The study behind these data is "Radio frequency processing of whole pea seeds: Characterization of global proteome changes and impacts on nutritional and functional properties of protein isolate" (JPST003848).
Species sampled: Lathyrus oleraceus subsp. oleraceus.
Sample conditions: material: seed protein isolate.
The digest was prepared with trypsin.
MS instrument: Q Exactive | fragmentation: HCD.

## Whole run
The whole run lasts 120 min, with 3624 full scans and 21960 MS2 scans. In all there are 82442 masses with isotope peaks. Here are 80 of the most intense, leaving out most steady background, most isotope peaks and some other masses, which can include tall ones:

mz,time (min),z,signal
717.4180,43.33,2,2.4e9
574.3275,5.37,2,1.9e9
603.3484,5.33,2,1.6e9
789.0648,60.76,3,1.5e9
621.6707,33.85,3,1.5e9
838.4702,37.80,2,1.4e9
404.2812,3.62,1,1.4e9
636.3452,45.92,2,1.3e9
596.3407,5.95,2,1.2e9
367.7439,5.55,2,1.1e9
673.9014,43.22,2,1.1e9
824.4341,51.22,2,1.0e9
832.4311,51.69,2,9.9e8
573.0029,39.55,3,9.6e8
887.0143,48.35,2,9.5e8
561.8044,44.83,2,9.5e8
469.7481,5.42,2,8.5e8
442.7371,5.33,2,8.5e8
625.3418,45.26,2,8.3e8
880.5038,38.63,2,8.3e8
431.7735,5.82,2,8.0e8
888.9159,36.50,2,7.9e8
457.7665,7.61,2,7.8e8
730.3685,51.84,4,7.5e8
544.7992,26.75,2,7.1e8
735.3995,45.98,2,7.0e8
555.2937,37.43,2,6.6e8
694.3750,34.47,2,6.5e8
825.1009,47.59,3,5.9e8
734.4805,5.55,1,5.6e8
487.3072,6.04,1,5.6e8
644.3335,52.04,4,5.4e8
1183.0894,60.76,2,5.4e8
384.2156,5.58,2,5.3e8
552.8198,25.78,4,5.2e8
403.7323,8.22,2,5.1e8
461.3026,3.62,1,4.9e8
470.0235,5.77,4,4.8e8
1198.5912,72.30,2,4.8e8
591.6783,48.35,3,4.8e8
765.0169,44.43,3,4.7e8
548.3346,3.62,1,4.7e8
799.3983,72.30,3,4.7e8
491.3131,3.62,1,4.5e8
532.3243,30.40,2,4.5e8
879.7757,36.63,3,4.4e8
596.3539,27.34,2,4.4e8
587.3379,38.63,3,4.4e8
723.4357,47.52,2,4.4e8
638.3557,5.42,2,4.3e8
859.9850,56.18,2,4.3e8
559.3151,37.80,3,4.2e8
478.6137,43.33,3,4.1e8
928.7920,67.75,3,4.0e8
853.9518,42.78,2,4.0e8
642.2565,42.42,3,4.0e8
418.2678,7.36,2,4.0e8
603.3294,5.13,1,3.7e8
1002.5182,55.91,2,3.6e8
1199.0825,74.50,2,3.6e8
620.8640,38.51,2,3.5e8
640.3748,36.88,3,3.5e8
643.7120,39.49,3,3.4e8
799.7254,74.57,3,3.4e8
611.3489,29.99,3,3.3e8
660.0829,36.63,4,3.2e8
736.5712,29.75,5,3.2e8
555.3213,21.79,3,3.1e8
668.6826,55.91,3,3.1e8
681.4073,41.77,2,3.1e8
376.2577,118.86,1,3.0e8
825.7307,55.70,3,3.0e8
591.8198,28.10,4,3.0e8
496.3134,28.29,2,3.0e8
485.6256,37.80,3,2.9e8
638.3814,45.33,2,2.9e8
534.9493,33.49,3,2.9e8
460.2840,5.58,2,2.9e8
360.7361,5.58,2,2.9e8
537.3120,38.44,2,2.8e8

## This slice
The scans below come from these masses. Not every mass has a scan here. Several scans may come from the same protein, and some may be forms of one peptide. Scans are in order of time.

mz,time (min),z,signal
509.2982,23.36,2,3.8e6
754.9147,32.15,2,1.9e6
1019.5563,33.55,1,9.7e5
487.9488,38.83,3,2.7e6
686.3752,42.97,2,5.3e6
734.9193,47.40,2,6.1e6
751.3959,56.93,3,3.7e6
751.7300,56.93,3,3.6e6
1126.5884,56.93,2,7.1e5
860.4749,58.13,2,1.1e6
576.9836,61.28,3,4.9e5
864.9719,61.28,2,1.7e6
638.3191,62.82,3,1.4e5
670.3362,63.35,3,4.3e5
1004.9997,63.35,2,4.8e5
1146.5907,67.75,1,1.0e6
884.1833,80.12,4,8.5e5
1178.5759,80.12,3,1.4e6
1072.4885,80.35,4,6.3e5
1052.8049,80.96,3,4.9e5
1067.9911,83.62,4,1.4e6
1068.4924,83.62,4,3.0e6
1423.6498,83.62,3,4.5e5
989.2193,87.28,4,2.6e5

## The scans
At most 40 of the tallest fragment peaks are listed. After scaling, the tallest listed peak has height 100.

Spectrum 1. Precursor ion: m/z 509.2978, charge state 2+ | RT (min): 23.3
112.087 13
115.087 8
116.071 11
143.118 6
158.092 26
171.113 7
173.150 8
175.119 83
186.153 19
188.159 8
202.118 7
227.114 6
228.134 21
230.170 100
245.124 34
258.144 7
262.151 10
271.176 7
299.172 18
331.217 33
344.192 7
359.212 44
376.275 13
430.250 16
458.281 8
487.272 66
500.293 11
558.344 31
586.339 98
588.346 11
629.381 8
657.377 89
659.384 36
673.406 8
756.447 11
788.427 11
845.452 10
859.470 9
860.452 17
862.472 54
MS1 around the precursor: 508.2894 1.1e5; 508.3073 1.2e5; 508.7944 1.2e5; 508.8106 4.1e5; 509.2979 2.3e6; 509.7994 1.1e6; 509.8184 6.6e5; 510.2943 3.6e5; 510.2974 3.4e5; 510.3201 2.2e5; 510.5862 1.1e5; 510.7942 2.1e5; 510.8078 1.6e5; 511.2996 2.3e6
Likeliest peptide: (+229.16)-EAGVAVSR
Confidence: 99%
Protein: Chaperone protein ClpB1 (KIW84_041651, A0A9D4XAN9)
Annotation: {"immonium R-NH3": 112.087, "int(VA-CO)": 143.118, "y1-NH3": 158.092, "int(VA)": 171.113, "y1": 175.119, "int(AGV)": 228.134, "cleaved tag": 230.170, "y2-NH3": 245.124, "int(AVS)": 258.144, "y2": 262.151, "int(AGVA)": 299.172, "a1": 331.217, "y3-NH3": 344.192, "b1": 359.212, "b2": 430.250, "b3": 487.272, "p-H2O 2+": 500.293, "a4": 558.344, "b4": 586.339, "y6": 588.346, "a5": 629.381, "b5": 657.377, "y7": 659.384, "b6": 756.447}

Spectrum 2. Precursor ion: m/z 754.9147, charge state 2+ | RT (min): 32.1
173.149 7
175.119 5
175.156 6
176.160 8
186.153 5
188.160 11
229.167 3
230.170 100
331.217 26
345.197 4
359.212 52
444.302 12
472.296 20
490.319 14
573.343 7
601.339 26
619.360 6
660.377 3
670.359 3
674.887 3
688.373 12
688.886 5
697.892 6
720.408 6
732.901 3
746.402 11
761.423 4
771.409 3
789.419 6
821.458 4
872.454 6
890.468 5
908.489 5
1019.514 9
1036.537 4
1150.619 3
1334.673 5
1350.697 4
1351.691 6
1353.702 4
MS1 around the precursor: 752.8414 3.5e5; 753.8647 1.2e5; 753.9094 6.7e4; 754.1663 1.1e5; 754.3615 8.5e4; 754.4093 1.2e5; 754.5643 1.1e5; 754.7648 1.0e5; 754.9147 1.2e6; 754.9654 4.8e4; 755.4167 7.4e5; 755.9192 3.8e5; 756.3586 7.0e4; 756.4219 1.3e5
Likeliest peptide: (+229.16)-ELESTTEK(+229.16)N
Confidence: 99%
Protein: 26S proteasome complex subunit SEM1 (KIW84_053341, A0A9D4WSP7)
Annotation: {"cleaved tag": 230.170, "a1": 331.217, "b1": 359.212, "a2": 444.302, "b2": 472.296, "y2": 490.319, "a3": 573.343, "b3": 601.339, "y3": 619.360, "a4": 660.377, "b4-H2O": 670.359, "b4": 688.373, "b8 2+": 688.886, "y4": 720.408, "p-NH3 2+": 746.402, "a5": 761.423, "b5-H2O": 771.409, "b5": 789.419, "y5": 821.458, "b6-H2O": 872.454, "b6": 890.468, "y6": 908.489, "b7": 1019.514, "y8": 1150.619}

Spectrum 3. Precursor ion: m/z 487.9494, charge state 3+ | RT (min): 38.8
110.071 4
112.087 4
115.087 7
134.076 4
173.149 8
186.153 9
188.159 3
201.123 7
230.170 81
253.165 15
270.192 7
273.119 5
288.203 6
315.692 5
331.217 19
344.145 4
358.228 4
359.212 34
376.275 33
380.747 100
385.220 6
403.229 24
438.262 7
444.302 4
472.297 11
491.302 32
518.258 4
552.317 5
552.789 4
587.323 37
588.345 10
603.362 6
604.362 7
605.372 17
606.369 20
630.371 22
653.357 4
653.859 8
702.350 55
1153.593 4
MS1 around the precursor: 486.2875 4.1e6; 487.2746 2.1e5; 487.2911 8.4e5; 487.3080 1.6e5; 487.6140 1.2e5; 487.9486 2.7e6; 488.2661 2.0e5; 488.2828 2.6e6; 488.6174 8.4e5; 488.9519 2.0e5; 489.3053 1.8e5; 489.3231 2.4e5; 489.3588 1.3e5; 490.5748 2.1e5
Likeliest peptide: (+229.16)-ELDDLRDK(+229.16)
Confidence: 99%
Protein: Chaperone protein ClpB1 (KIW84_041651, A0A9D4XAN9)
Annotation: {"immonium R-NH3": 112.087, "cleaved tag": 230.170, "int(LR)": 270.192, "y3-NH3 2+": 315.692, "a1": 331.217, "int(LDD)": 344.145, "b1": 359.212, "y1": 376.275, "y4 2+": 380.747, "int(DLR)": 385.220, "y5 2+": 438.262, "a2": 444.302, "b2": 472.297, "y2": 491.302, "y7 2+": 552.317, "b3": 587.323, "y3-NH3": 630.371, "b4": 702.350}

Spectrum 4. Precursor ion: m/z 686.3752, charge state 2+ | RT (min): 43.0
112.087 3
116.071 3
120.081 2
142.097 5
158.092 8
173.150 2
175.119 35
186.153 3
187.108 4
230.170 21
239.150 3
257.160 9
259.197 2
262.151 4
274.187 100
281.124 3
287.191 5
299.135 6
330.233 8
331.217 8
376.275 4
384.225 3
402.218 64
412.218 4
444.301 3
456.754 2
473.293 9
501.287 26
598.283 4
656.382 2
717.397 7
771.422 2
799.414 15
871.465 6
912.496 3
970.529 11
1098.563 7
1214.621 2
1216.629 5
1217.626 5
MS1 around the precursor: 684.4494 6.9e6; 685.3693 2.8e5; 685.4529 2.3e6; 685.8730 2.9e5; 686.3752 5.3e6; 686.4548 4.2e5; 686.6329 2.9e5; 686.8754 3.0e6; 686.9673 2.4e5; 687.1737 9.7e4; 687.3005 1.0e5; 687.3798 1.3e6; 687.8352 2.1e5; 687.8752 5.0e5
Likeliest peptide: (+229.16)-GDVPSNLADVR
Confidence: 99%
Protein: Chaperone protein ClpB1 (KIW84_041651, A0A9D4XAN9)
Annotation: {"immonium R-NH3": 112.087, "y1-NH3": 158.092, "y1": 175.119, "cleaved tag": 230.170, "y2-NH3": 257.160, "a1": 259.197, "y2": 274.187, "int(PSN-H2O)": 281.124, "b1": 287.191, "int(PSN)": 299.135, "b2": 402.218, "int(PSNL)": 412.218, "a3": 473.293, "b3": 501.287, "int(PSNLAD)": 598.283, "a6": 771.422, "b6": 799.414, "y8": 871.465, "b7": 912.496, "y9": 970.529, "b9": 1098.563}

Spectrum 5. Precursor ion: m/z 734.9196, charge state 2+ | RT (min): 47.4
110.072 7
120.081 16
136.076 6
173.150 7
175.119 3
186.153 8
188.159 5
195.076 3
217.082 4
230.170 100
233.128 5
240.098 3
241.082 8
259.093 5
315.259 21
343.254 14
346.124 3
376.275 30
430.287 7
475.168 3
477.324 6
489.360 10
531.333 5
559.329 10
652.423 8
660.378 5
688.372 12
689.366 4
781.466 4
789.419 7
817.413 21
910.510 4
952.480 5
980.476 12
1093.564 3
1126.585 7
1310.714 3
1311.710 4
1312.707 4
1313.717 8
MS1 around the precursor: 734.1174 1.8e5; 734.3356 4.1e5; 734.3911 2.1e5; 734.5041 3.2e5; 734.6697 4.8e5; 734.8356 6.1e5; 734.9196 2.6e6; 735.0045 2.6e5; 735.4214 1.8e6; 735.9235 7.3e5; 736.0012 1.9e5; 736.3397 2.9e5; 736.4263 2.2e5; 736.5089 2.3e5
Likeliest peptide: (+229.16)-ISEEEYIK(+229.16)
Confidence: 99%
Protein: 5-methyltetrahydropteroyltriglutamate--homocysteine S-methyltransferase (KIW84_032937, A0A068LJH6)
Annotation: {"immonium Y": 136.076, "int(SE)": 217.082, "cleaved tag": 230.170, "int(EE-H2O)": 241.082, "int(EE)": 259.093, "a1": 315.259, "b1": 343.254, "int(SEE)": 346.124, "y1": 376.275, "b2": 430.287, "int(SEEE)": 475.168, "y2": 489.360, "a3": 531.333, "b3": 559.329, "y3": 652.423, "a4": 660.378, "b4": 688.372, "y4": 781.466, "a5": 789.419, "b5": 817.413, "y5": 910.510, "a6": 952.480, "b6": 980.476, "b7": 1093.564, "y7": 1126.585}

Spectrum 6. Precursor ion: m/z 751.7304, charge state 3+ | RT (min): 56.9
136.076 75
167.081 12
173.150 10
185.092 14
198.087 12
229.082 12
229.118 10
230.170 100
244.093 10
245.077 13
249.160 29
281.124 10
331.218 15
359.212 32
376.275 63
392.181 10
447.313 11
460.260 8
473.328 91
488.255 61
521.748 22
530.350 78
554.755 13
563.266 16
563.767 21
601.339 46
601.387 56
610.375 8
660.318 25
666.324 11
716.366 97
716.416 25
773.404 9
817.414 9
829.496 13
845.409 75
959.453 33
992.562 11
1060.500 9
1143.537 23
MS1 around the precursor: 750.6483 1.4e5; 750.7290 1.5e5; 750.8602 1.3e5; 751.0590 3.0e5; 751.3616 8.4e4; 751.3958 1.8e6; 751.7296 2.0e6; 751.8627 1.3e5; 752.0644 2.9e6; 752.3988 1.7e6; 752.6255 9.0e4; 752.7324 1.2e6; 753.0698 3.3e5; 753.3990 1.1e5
Likeliest peptide: (+229.16)-EEIDENTTVYIDAGPK(+229.16) at M+1
Confidence: 99%
Protein: Chaperone protein ClpB1 (KIW84_041651, A0A9D4XAN9)
Annotation: {"immonium Y": 136.076, "int(ID)": 229.118, "cleaved tag": 230.170, "int(EN)": 244.093, "int(DE)": 245.077, "a1": 331.218, "b1": 359.212, "y1": 376.275, "int(YID)": 392.181, "a2": 460.260, "y2": 473.328, "b2": 488.255, "y3": 530.350, "b3": 601.339, "y4": 601.387, "b4": 716.366, "y5": 716.416, "y13-H2O 2+": 817.414, "y6": 829.496, "b5": 845.409, "b6": 959.453, "y7": 992.562, "b7": 1060.500, "b8-H2O": 1143.537}

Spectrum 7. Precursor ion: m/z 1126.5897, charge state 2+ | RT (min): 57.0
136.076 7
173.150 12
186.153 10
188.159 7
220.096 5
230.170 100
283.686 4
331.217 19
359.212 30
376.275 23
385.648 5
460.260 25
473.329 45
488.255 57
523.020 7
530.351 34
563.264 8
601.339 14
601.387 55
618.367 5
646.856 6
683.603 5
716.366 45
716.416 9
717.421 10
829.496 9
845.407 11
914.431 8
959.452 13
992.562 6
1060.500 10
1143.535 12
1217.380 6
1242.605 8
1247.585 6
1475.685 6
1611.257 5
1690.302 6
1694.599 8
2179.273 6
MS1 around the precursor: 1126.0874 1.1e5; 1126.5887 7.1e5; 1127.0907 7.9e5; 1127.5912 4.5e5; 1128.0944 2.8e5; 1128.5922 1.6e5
Likeliest peptide: (+229.16)-EEIDENTTVYIDAGPK(+229.16)
Confidence: 99%
Protein: Chaperone protein ClpB1 (KIW84_041651, A0A9D4XAN9)
Annotation: {"immonium Y": 136.076, "cleaved tag": 230.170, "a1": 331.217, "b1": 359.212, "y1": 376.275, "a2": 460.260, "y2": 473.329, "b2": 488.255, "y3": 530.351, "b3": 601.339, "y4": 601.387, "b4": 716.366, "y5": 716.416, "y6": 829.496, "b5": 845.407, "b6": 959.452, "y7": 992.562, "b7": 1060.500, "b8-H2O": 1143.535, "b9-H2O": 1242.605}

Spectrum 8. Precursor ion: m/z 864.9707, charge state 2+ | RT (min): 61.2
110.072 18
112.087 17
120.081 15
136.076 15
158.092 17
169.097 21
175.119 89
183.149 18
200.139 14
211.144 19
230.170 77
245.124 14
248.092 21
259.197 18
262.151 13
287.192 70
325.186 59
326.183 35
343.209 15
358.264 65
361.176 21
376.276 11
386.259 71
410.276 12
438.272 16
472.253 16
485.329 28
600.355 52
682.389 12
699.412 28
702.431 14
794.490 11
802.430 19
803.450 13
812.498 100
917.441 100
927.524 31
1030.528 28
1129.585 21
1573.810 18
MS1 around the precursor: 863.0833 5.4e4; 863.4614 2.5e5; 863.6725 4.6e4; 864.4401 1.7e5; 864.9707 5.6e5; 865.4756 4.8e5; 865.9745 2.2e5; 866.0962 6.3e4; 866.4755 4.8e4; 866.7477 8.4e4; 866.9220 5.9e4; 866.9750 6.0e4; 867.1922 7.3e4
Likeliest peptide: (+229.16)-GVVDSDDLPLNISR
Confidence: 99%
Protein: Heat shock protein 83 (KIW84_033455, A0A9D4Y1D3)
Annotation: {"immonium R-NH3": 112.087, "y1-NH3": 158.092, "y1": 175.119, "int(LP-CO)": 183.149, "int(LP)": 211.144, "cleaved tag": 230.170, "y2-NH3": 245.124, "a1": 259.197, "y2": 262.151, "b1": 287.192, "int(PLN)": 325.186, "a2": 358.264, "b2": 386.259, "int(LPLN)": 438.272, "y4-NH3": 472.253, "b3": 485.329, "b4": 600.355, "y6-NH3": 682.389, "y6": 699.412, "y7-H2O": 794.490, "y7": 812.498, "b7": 917.441, "y8": 927.524, "b8": 1030.528, "y10": 1129.585}

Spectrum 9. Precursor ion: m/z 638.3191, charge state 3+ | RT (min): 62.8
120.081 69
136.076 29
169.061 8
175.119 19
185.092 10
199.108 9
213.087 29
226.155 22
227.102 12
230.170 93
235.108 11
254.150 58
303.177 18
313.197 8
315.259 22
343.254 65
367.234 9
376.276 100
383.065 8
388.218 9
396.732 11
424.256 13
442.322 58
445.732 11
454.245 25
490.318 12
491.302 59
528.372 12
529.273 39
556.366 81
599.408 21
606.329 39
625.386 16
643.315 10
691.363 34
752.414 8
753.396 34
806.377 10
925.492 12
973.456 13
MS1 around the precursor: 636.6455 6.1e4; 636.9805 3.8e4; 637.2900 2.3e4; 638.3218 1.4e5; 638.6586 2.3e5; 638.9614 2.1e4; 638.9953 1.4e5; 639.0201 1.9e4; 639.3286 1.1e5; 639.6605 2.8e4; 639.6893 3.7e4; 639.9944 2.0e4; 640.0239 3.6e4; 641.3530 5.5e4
Likeliest peptide: no peptide assigned

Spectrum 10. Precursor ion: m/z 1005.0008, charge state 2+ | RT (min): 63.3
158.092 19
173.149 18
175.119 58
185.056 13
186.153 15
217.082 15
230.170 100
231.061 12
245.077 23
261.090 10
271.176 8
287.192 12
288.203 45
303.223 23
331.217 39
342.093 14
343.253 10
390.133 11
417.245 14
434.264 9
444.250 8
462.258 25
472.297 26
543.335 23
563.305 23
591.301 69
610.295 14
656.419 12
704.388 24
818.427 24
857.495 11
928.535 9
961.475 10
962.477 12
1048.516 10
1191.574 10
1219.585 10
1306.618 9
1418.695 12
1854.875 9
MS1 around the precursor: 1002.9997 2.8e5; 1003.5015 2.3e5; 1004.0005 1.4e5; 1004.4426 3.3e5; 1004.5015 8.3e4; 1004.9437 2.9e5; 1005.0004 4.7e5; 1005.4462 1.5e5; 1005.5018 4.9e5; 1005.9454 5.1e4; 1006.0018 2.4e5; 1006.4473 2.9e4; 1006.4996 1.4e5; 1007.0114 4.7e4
Likeliest peptide: (+229.16)-TMEINTENGIMEELR
Confidence: 99%
Protein: Heat shock protein 83 (KIW84_033455, A0A9D4Y1D3)
Annotation: {"y1-NH3": 158.092, "y1": 175.119, "cleaved tag": 230.170, "int(ME)": 261.090, "y2-NH3": 271.176, "y2": 288.203, "a1": 303.223, "b1": 331.217, "int(MEE)": 390.133, "y3": 417.245, "a2": 434.264, "b2-H2O": 444.250, "b2": 462.258, "a3": 563.305, "b3": 591.301, "b4": 704.388, "b5": 818.427, "y8": 961.475, "b7": 1048.516, "y10": 1191.574, "b9": 1219.585, "y12": 1418.695}

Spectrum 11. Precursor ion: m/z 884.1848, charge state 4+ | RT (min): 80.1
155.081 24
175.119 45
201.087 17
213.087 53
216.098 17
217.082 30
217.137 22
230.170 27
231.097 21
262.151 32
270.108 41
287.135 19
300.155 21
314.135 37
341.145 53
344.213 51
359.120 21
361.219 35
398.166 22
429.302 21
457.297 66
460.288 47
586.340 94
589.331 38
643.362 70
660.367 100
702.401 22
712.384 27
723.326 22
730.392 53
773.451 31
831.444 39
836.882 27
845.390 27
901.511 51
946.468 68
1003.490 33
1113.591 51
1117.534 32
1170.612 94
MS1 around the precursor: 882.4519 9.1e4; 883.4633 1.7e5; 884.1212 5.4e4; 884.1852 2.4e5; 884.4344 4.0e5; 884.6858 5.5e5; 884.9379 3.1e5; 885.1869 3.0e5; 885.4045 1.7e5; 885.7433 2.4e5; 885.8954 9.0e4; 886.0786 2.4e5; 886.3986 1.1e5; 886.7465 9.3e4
Likeliest peptide: (+229.16)-NLEGSTDGNTDENLMLTETVGPDQIAEVVSR
Confidence: 99%
Protein: Chaperone protein ClpB1 (KIW84_041651, A0A9D4XAN9)
Annotation: {"int(GP)": 155.081, "y1": 175.119, "int(AE)": 201.087, "int(PD)": 213.087, "int(NT)": 216.098, "int(TD)": 217.082, "cleaved tag": 230.170, "int(TE)": 231.097, "y2": 262.151, "int(GPD)": 270.108, "int(LEG)": 300.155, "int(PDQ)": 341.145, "b1": 344.213, "int(DEN)": 359.120, "y3": 361.219, "int(GPDQ)": 398.166, "a2": 429.302, "b2": 457.297, "y4": 460.288, "b3": 586.340, "y5": 589.331, "b4": 643.362, "y6": 660.367, "a5": 702.401, "b5-H2O": 712.384, "b5": 730.392, "y7": 773.451, "b6": 831.444, "y8": 901.511, "b7": 946.468, "b8": 1003.490, "y10": 1113.591, "b9": 1117.534, "y11": 1170.612}

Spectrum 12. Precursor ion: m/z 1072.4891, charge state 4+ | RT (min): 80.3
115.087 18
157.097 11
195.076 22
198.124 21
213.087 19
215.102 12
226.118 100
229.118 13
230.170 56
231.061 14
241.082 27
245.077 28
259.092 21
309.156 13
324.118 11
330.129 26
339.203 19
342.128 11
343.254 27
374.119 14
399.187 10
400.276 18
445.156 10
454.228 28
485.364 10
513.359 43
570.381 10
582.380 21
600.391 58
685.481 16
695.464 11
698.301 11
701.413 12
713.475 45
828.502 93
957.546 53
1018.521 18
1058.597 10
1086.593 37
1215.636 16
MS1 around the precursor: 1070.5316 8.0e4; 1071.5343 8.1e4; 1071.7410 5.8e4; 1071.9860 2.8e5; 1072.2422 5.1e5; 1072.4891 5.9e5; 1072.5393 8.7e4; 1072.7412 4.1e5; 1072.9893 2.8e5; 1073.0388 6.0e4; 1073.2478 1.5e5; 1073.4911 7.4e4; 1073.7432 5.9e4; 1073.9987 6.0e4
Likeliest peptide: (+229.16)-LGLSIDEEETGVDDVDMPQLDEDEAEESK(+229.16)M(+15.99)EEVD at M+2
Confidence: 40%
Runners-up: (+229.16)-LGLSIDEEETGVDDVDM(+15.99)PQLDEDEAEESK(+229.16)MEEVD at M+2 (40%); (+229.16)-LGLSIDEEETGVDDVDMP(+15.99)QLDEDEAEESK(+229.16)MEEVD at M+2 (5%)
Localization is not certain.
Protein: Heat shock protein 83 (KIW84_033455, A0A9D4Y1D3)
Annotation for the first candidate: {"int(GV)": 157.097, "int(PQ-CO)": 198.124, "y2-H2O": 215.102, "int(PQ)": 226.118, "int(ID)": 229.118, "cleaved tag": 230.170, "int(DD)": 231.061, "int(EE-H2O)": 241.082, "int(DE)": 245.077, "int(EE)": 259.092, "int(VDD)": 330.129, "int(PQL)": 339.203, "b1": 343.254, "int(DEE)": 374.119, "b2": 400.276, "int(DDVD)": 445.156, "int(PQLD)": 454.228, "a3": 485.364, "b3": 513.359, "b4-H2O": 582.380, "b4": 600.391, "a5": 685.481, "b5-H2O": 695.464, "int(PQLDED)": 698.301, "b5": 713.475, "b6": 828.502, "b7": 957.546, "y7-CH4SO": 1018.521, "a8": 1058.597, "b8": 1086.593, "b9": 1215.636}

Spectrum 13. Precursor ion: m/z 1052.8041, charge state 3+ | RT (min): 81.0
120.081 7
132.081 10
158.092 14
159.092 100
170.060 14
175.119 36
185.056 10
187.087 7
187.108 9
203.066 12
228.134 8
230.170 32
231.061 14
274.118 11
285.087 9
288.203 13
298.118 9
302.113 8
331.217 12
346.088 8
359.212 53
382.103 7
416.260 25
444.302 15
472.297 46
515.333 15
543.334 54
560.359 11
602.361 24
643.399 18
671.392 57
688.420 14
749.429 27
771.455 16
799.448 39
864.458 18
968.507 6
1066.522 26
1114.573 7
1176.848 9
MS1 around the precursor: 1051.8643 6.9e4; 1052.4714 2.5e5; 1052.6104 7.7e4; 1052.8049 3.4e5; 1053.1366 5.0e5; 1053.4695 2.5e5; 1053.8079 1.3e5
Likeliest peptide: (+229.16)-EIAQQWEDDWDDDDVSDDFSVQLR at M+1
Confidence: 99%
Protein: 26S proteasome complex subunit SEM1 (KIW84_053341, A0A9D4WSP7)
Annotation: {"immonium F": 120.081, "y1-NH3": 158.092, "immonium W": 159.092, "y1": 175.119, "int(SD-H2O)": 185.056, "int(VS)": 187.108, "int(SD)": 203.066, "int(VQ)": 228.134, "cleaved tag": 230.170, "int(DD)": 231.061, "int(DW-CO)": 274.118, "y2": 288.203, "int(DW)": 302.113, "a1": 331.217, "int(DDD)": 346.088, "b1": 359.212, "y3": 416.260, "a2": 444.302, "b2": 472.297, "y4": 515.333, "b3": 543.334, "y5": 602.361, "a4": 643.399, "b4": 671.392, "y6": 749.429, "a5": 771.455, "b5": 799.448, "y7": 864.458, "b6-NH3": 968.507, "y9": 1066.522, "b7": 1114.573}

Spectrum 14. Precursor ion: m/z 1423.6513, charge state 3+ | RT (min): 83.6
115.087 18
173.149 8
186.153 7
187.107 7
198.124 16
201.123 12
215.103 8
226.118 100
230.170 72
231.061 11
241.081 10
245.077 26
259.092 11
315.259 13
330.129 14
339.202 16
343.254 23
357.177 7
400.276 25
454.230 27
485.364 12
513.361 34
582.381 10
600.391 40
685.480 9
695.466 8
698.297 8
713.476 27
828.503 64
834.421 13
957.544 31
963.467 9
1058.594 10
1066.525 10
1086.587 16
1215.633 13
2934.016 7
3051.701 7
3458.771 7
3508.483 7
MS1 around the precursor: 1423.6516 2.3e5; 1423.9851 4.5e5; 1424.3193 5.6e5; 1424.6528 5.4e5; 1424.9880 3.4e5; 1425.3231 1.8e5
Likeliest peptide: (+229.16)-LGLSIDEEETGVDDVDMPQLDEDEAEESK(+229.16)MEEVD
Confidence: 90%
Protein: Heat shock protein 83 (KIW84_033455, A0A9D4Y1D3)
Annotation: {"int(PQ-CO)": 198.124, "int(LS)": 201.123, "y2-H2O": 215.103, "int(PQ)": 226.118, "cleaved tag": 230.170, "int(DD)": 231.061, "int(EE-H2O)": 241.081, "int(DE)": 245.077, "int(EE)": 259.092, "a1": 315.259, "int(VDD)": 330.129, "int(PQL)": 339.202, "b1": 343.254, "int(QLD)": 357.177, "b2": 400.276, "int(PQLD)": 454.230, "a3": 485.364, "b3": 513.361, "b4-H2O": 582.381, "b4": 600.391, "a5": 685.480, "b5-H2O": 695.466, "int(PQLDED)": 698.297, "b5": 713.476, "b6": 828.503, "b7": 957.544, "a8": 1058.594, "y7": 1066.525, "b8": 1086.587, "b9": 1215.633}

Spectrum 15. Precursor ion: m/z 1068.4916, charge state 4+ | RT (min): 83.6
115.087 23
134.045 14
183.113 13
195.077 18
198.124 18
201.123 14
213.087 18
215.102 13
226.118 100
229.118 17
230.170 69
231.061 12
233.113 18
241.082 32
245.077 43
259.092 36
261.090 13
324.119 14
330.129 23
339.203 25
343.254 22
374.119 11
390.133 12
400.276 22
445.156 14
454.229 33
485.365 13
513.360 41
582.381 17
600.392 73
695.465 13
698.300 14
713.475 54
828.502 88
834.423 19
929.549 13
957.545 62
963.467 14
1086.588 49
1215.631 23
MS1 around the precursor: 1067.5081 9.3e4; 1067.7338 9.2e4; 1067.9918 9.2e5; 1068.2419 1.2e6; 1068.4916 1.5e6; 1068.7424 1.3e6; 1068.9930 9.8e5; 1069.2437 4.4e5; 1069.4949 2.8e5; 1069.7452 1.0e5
Likeliest peptide: (+229.16)-LGLSIDEEETGVDDVDMPQLDEDEAEESK(+229.16)MEEVD at M+2
Confidence: 90%
Protein: Heat shock protein 83 (KIW84_033455, A0A9D4Y1D3)
Annotation: {"y1": 134.045, "int(LS-H2O)": 183.113, "int(PQ-CO)": 198.124, "int(LS)": 201.123, "y2-H2O": 215.102, "int(PQ)": 226.118, "int(ID)": 229.118, "cleaved tag": 230.170, "int(DD)": 231.061, "y2": 233.113, "int(EE-H2O)": 241.082, "int(DE)": 245.077, "int(EE)": 259.092, "int(ME)": 261.090, "int(VDD)": 330.129, "int(PQL)": 339.203, "b1": 343.254, "int(DEE)": 374.119, "int(MEE)": 390.133, "b2": 400.276, "int(DDVD)": 445.156, "int(PQLD)": 454.229, "a3": 485.365, "b3": 513.360, "b4-H2O": 582.381, "b4": 600.392, "b5-H2O": 695.465, "int(PQLDED)": 698.300, "b5": 713.475, "b6": 828.502, "a7": 929.549, "b7": 957.545, "b8": 1086.588, "b9": 1215.631}

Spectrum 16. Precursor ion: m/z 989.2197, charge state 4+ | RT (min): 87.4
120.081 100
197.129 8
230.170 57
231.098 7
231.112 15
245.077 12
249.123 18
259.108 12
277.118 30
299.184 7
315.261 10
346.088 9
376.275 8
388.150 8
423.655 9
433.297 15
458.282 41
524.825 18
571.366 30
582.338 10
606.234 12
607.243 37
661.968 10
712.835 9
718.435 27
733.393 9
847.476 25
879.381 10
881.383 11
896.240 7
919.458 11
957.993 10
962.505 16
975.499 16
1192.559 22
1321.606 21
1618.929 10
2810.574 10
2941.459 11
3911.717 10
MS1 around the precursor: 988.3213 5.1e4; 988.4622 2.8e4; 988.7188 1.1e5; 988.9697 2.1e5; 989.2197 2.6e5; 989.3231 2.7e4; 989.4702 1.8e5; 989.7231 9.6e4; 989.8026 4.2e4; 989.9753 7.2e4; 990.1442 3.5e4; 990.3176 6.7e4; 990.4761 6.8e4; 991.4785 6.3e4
Likeliest peptide: (+229.16)-IDLFEDDDEFEEFEINEEWDDK(+229.16)EEGK(+229.16) at M+2
Confidence: 90%
Protein: 26S proteasome complex subunit SEM1 (KIW84_053341, A0A9D4WSP7)
Annotation: {"immonium F": 120.081, "cleaved tag": 230.170, "int(ED)": 245.077, "int(FE-CO)": 249.123, "int(FE-H2O)": 259.108, "int(FE)": 277.118, "a1": 315.261, "int(DDD)": 346.088, "y1": 376.275, "y2": 433.297, "b2": 458.282, "y5 2+": 524.825, "b3": 571.366, "y6 2+": 582.338, "b4": 718.435, "b5": 847.476, "b6": 962.505, "y12 2+": 975.499, "b8": 1192.559, "b9": 1321.606}

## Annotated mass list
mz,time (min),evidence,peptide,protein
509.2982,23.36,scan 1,(+229.16)-EAGVAVSR,Chaperone protein ClpB1 (A0A9D4XAN9)
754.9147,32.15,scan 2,(+229.16)-ELESTTEK(+229.16)N,26S proteasome complex subunit SEM1 (A0A9D4WSP7)
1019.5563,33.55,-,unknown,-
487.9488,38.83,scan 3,(+229.16)-ELDDLRDK(+229.16),Chaperone protein ClpB1 (A0A9D4XAN9)
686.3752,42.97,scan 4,(+229.16)-GDVPSNLADVR,Chaperone protein ClpB1 (A0A9D4XAN9)
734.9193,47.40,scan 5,(+229.16)-ISEEEYIK(+229.16),5-methyltetrahydropteroyltriglutamate--homocysteine S-methyltransferase (A0A068LJH6)
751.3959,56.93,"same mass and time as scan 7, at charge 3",(+229.16)-EEIDENTTVYIDAGPK(+229.16),Chaperone protein ClpB1 (A0A9D4XAN9)
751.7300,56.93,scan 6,(+229.16)-EEIDENTTVYIDAGPK(+229.16) at M+1,Chaperone protein ClpB1 (A0A9D4XAN9)
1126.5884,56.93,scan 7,(+229.16)-EEIDENTTVYIDAGPK(+229.16),Chaperone protein ClpB1 (A0A9D4XAN9)
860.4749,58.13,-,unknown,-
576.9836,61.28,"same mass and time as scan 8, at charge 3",(+229.16)-GVVDSDDLPLNISR,Heat shock protein 83 (A0A9D4Y1D3)
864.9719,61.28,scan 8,(+229.16)-GVVDSDDLPLNISR,Heat shock protein 83 (A0A9D4Y1D3)
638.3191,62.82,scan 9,unknown,-
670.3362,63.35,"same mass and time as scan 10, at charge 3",(+229.16)-TMEINTENGIMEELR,Heat shock protein 83 (A0A9D4Y1D3)
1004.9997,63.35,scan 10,(+229.16)-TMEINTENGIMEELR,Heat shock protein 83 (A0A9D4Y1D3)
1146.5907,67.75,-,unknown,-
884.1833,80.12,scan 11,(+229.16)-NLEGSTDGNTDENLMLTETVGPDQIAEVVSR,Chaperone protein ClpB1 (A0A9D4XAN9)
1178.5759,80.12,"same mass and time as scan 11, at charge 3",(+229.16)-NLEGSTDGNTDENLMLTETVGPDQIAEVVSR,Chaperone protein ClpB1 (A0A9D4XAN9)
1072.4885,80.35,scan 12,(+229.16)-LGLSIDEEETGVDDVDMPQLDEDEAEESK(+229.16)M(+15.99)EEVD at M+2 (site uncertain),Heat shock protein 83 (A0A9D4Y1D3)
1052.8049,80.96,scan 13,(+229.16)-EIAQQWEDDWDDDDVSDDFSVQLR at M+1,26S proteasome complex subunit SEM1 (A0A9D4WSP7)
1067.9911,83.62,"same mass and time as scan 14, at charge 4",(+229.16)-LGLSIDEEETGVDDVDMPQLDEDEAEESK(+229.16)MEEVD,Heat shock protein 83 (A0A9D4Y1D3)
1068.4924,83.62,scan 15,(+229.16)-LGLSIDEEETGVDDVDMPQLDEDEAEESK(+229.16)MEEVD at M+2,Heat shock protein 83 (A0A9D4Y1D3)
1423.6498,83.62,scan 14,(+229.16)-LGLSIDEEETGVDDVDMPQLDEDEAEESK(+229.16)MEEVD,Heat shock protein 83 (A0A9D4Y1D3)
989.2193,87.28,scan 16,(+229.16)-IDLFEDDDEFEEFEINEEWDDK(+229.16)EEGK(+229.16) at M+2,26S proteasome complex subunit SEM1 (A0A9D4WSP7)

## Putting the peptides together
- Scans 1, 3, 4, 6, 7 and 11: 5 peptides of Chaperone protein ClpB1 (KIW84_041651, A0A9D4XAN9). These scans cover residues 129-136, 227-237, 448-455, 516-546 and 841-856 of its 912 residues.
- Scans 2, 13 and 16: 3 peptides of 26S proteasome complex subunit SEM1 (KIW84_053341, A0A9D4WSP7). These scans cover residues 14-63 and 65-73 of its 73 residues.
- Scans 8, 10, 12, 14 and 15: 3 peptides of Heat shock protein 83 (KIW84_033455, A0A9D4Y1D3). These scans cover residues 357-370, 604-618 and 665-698 of its 698 residues.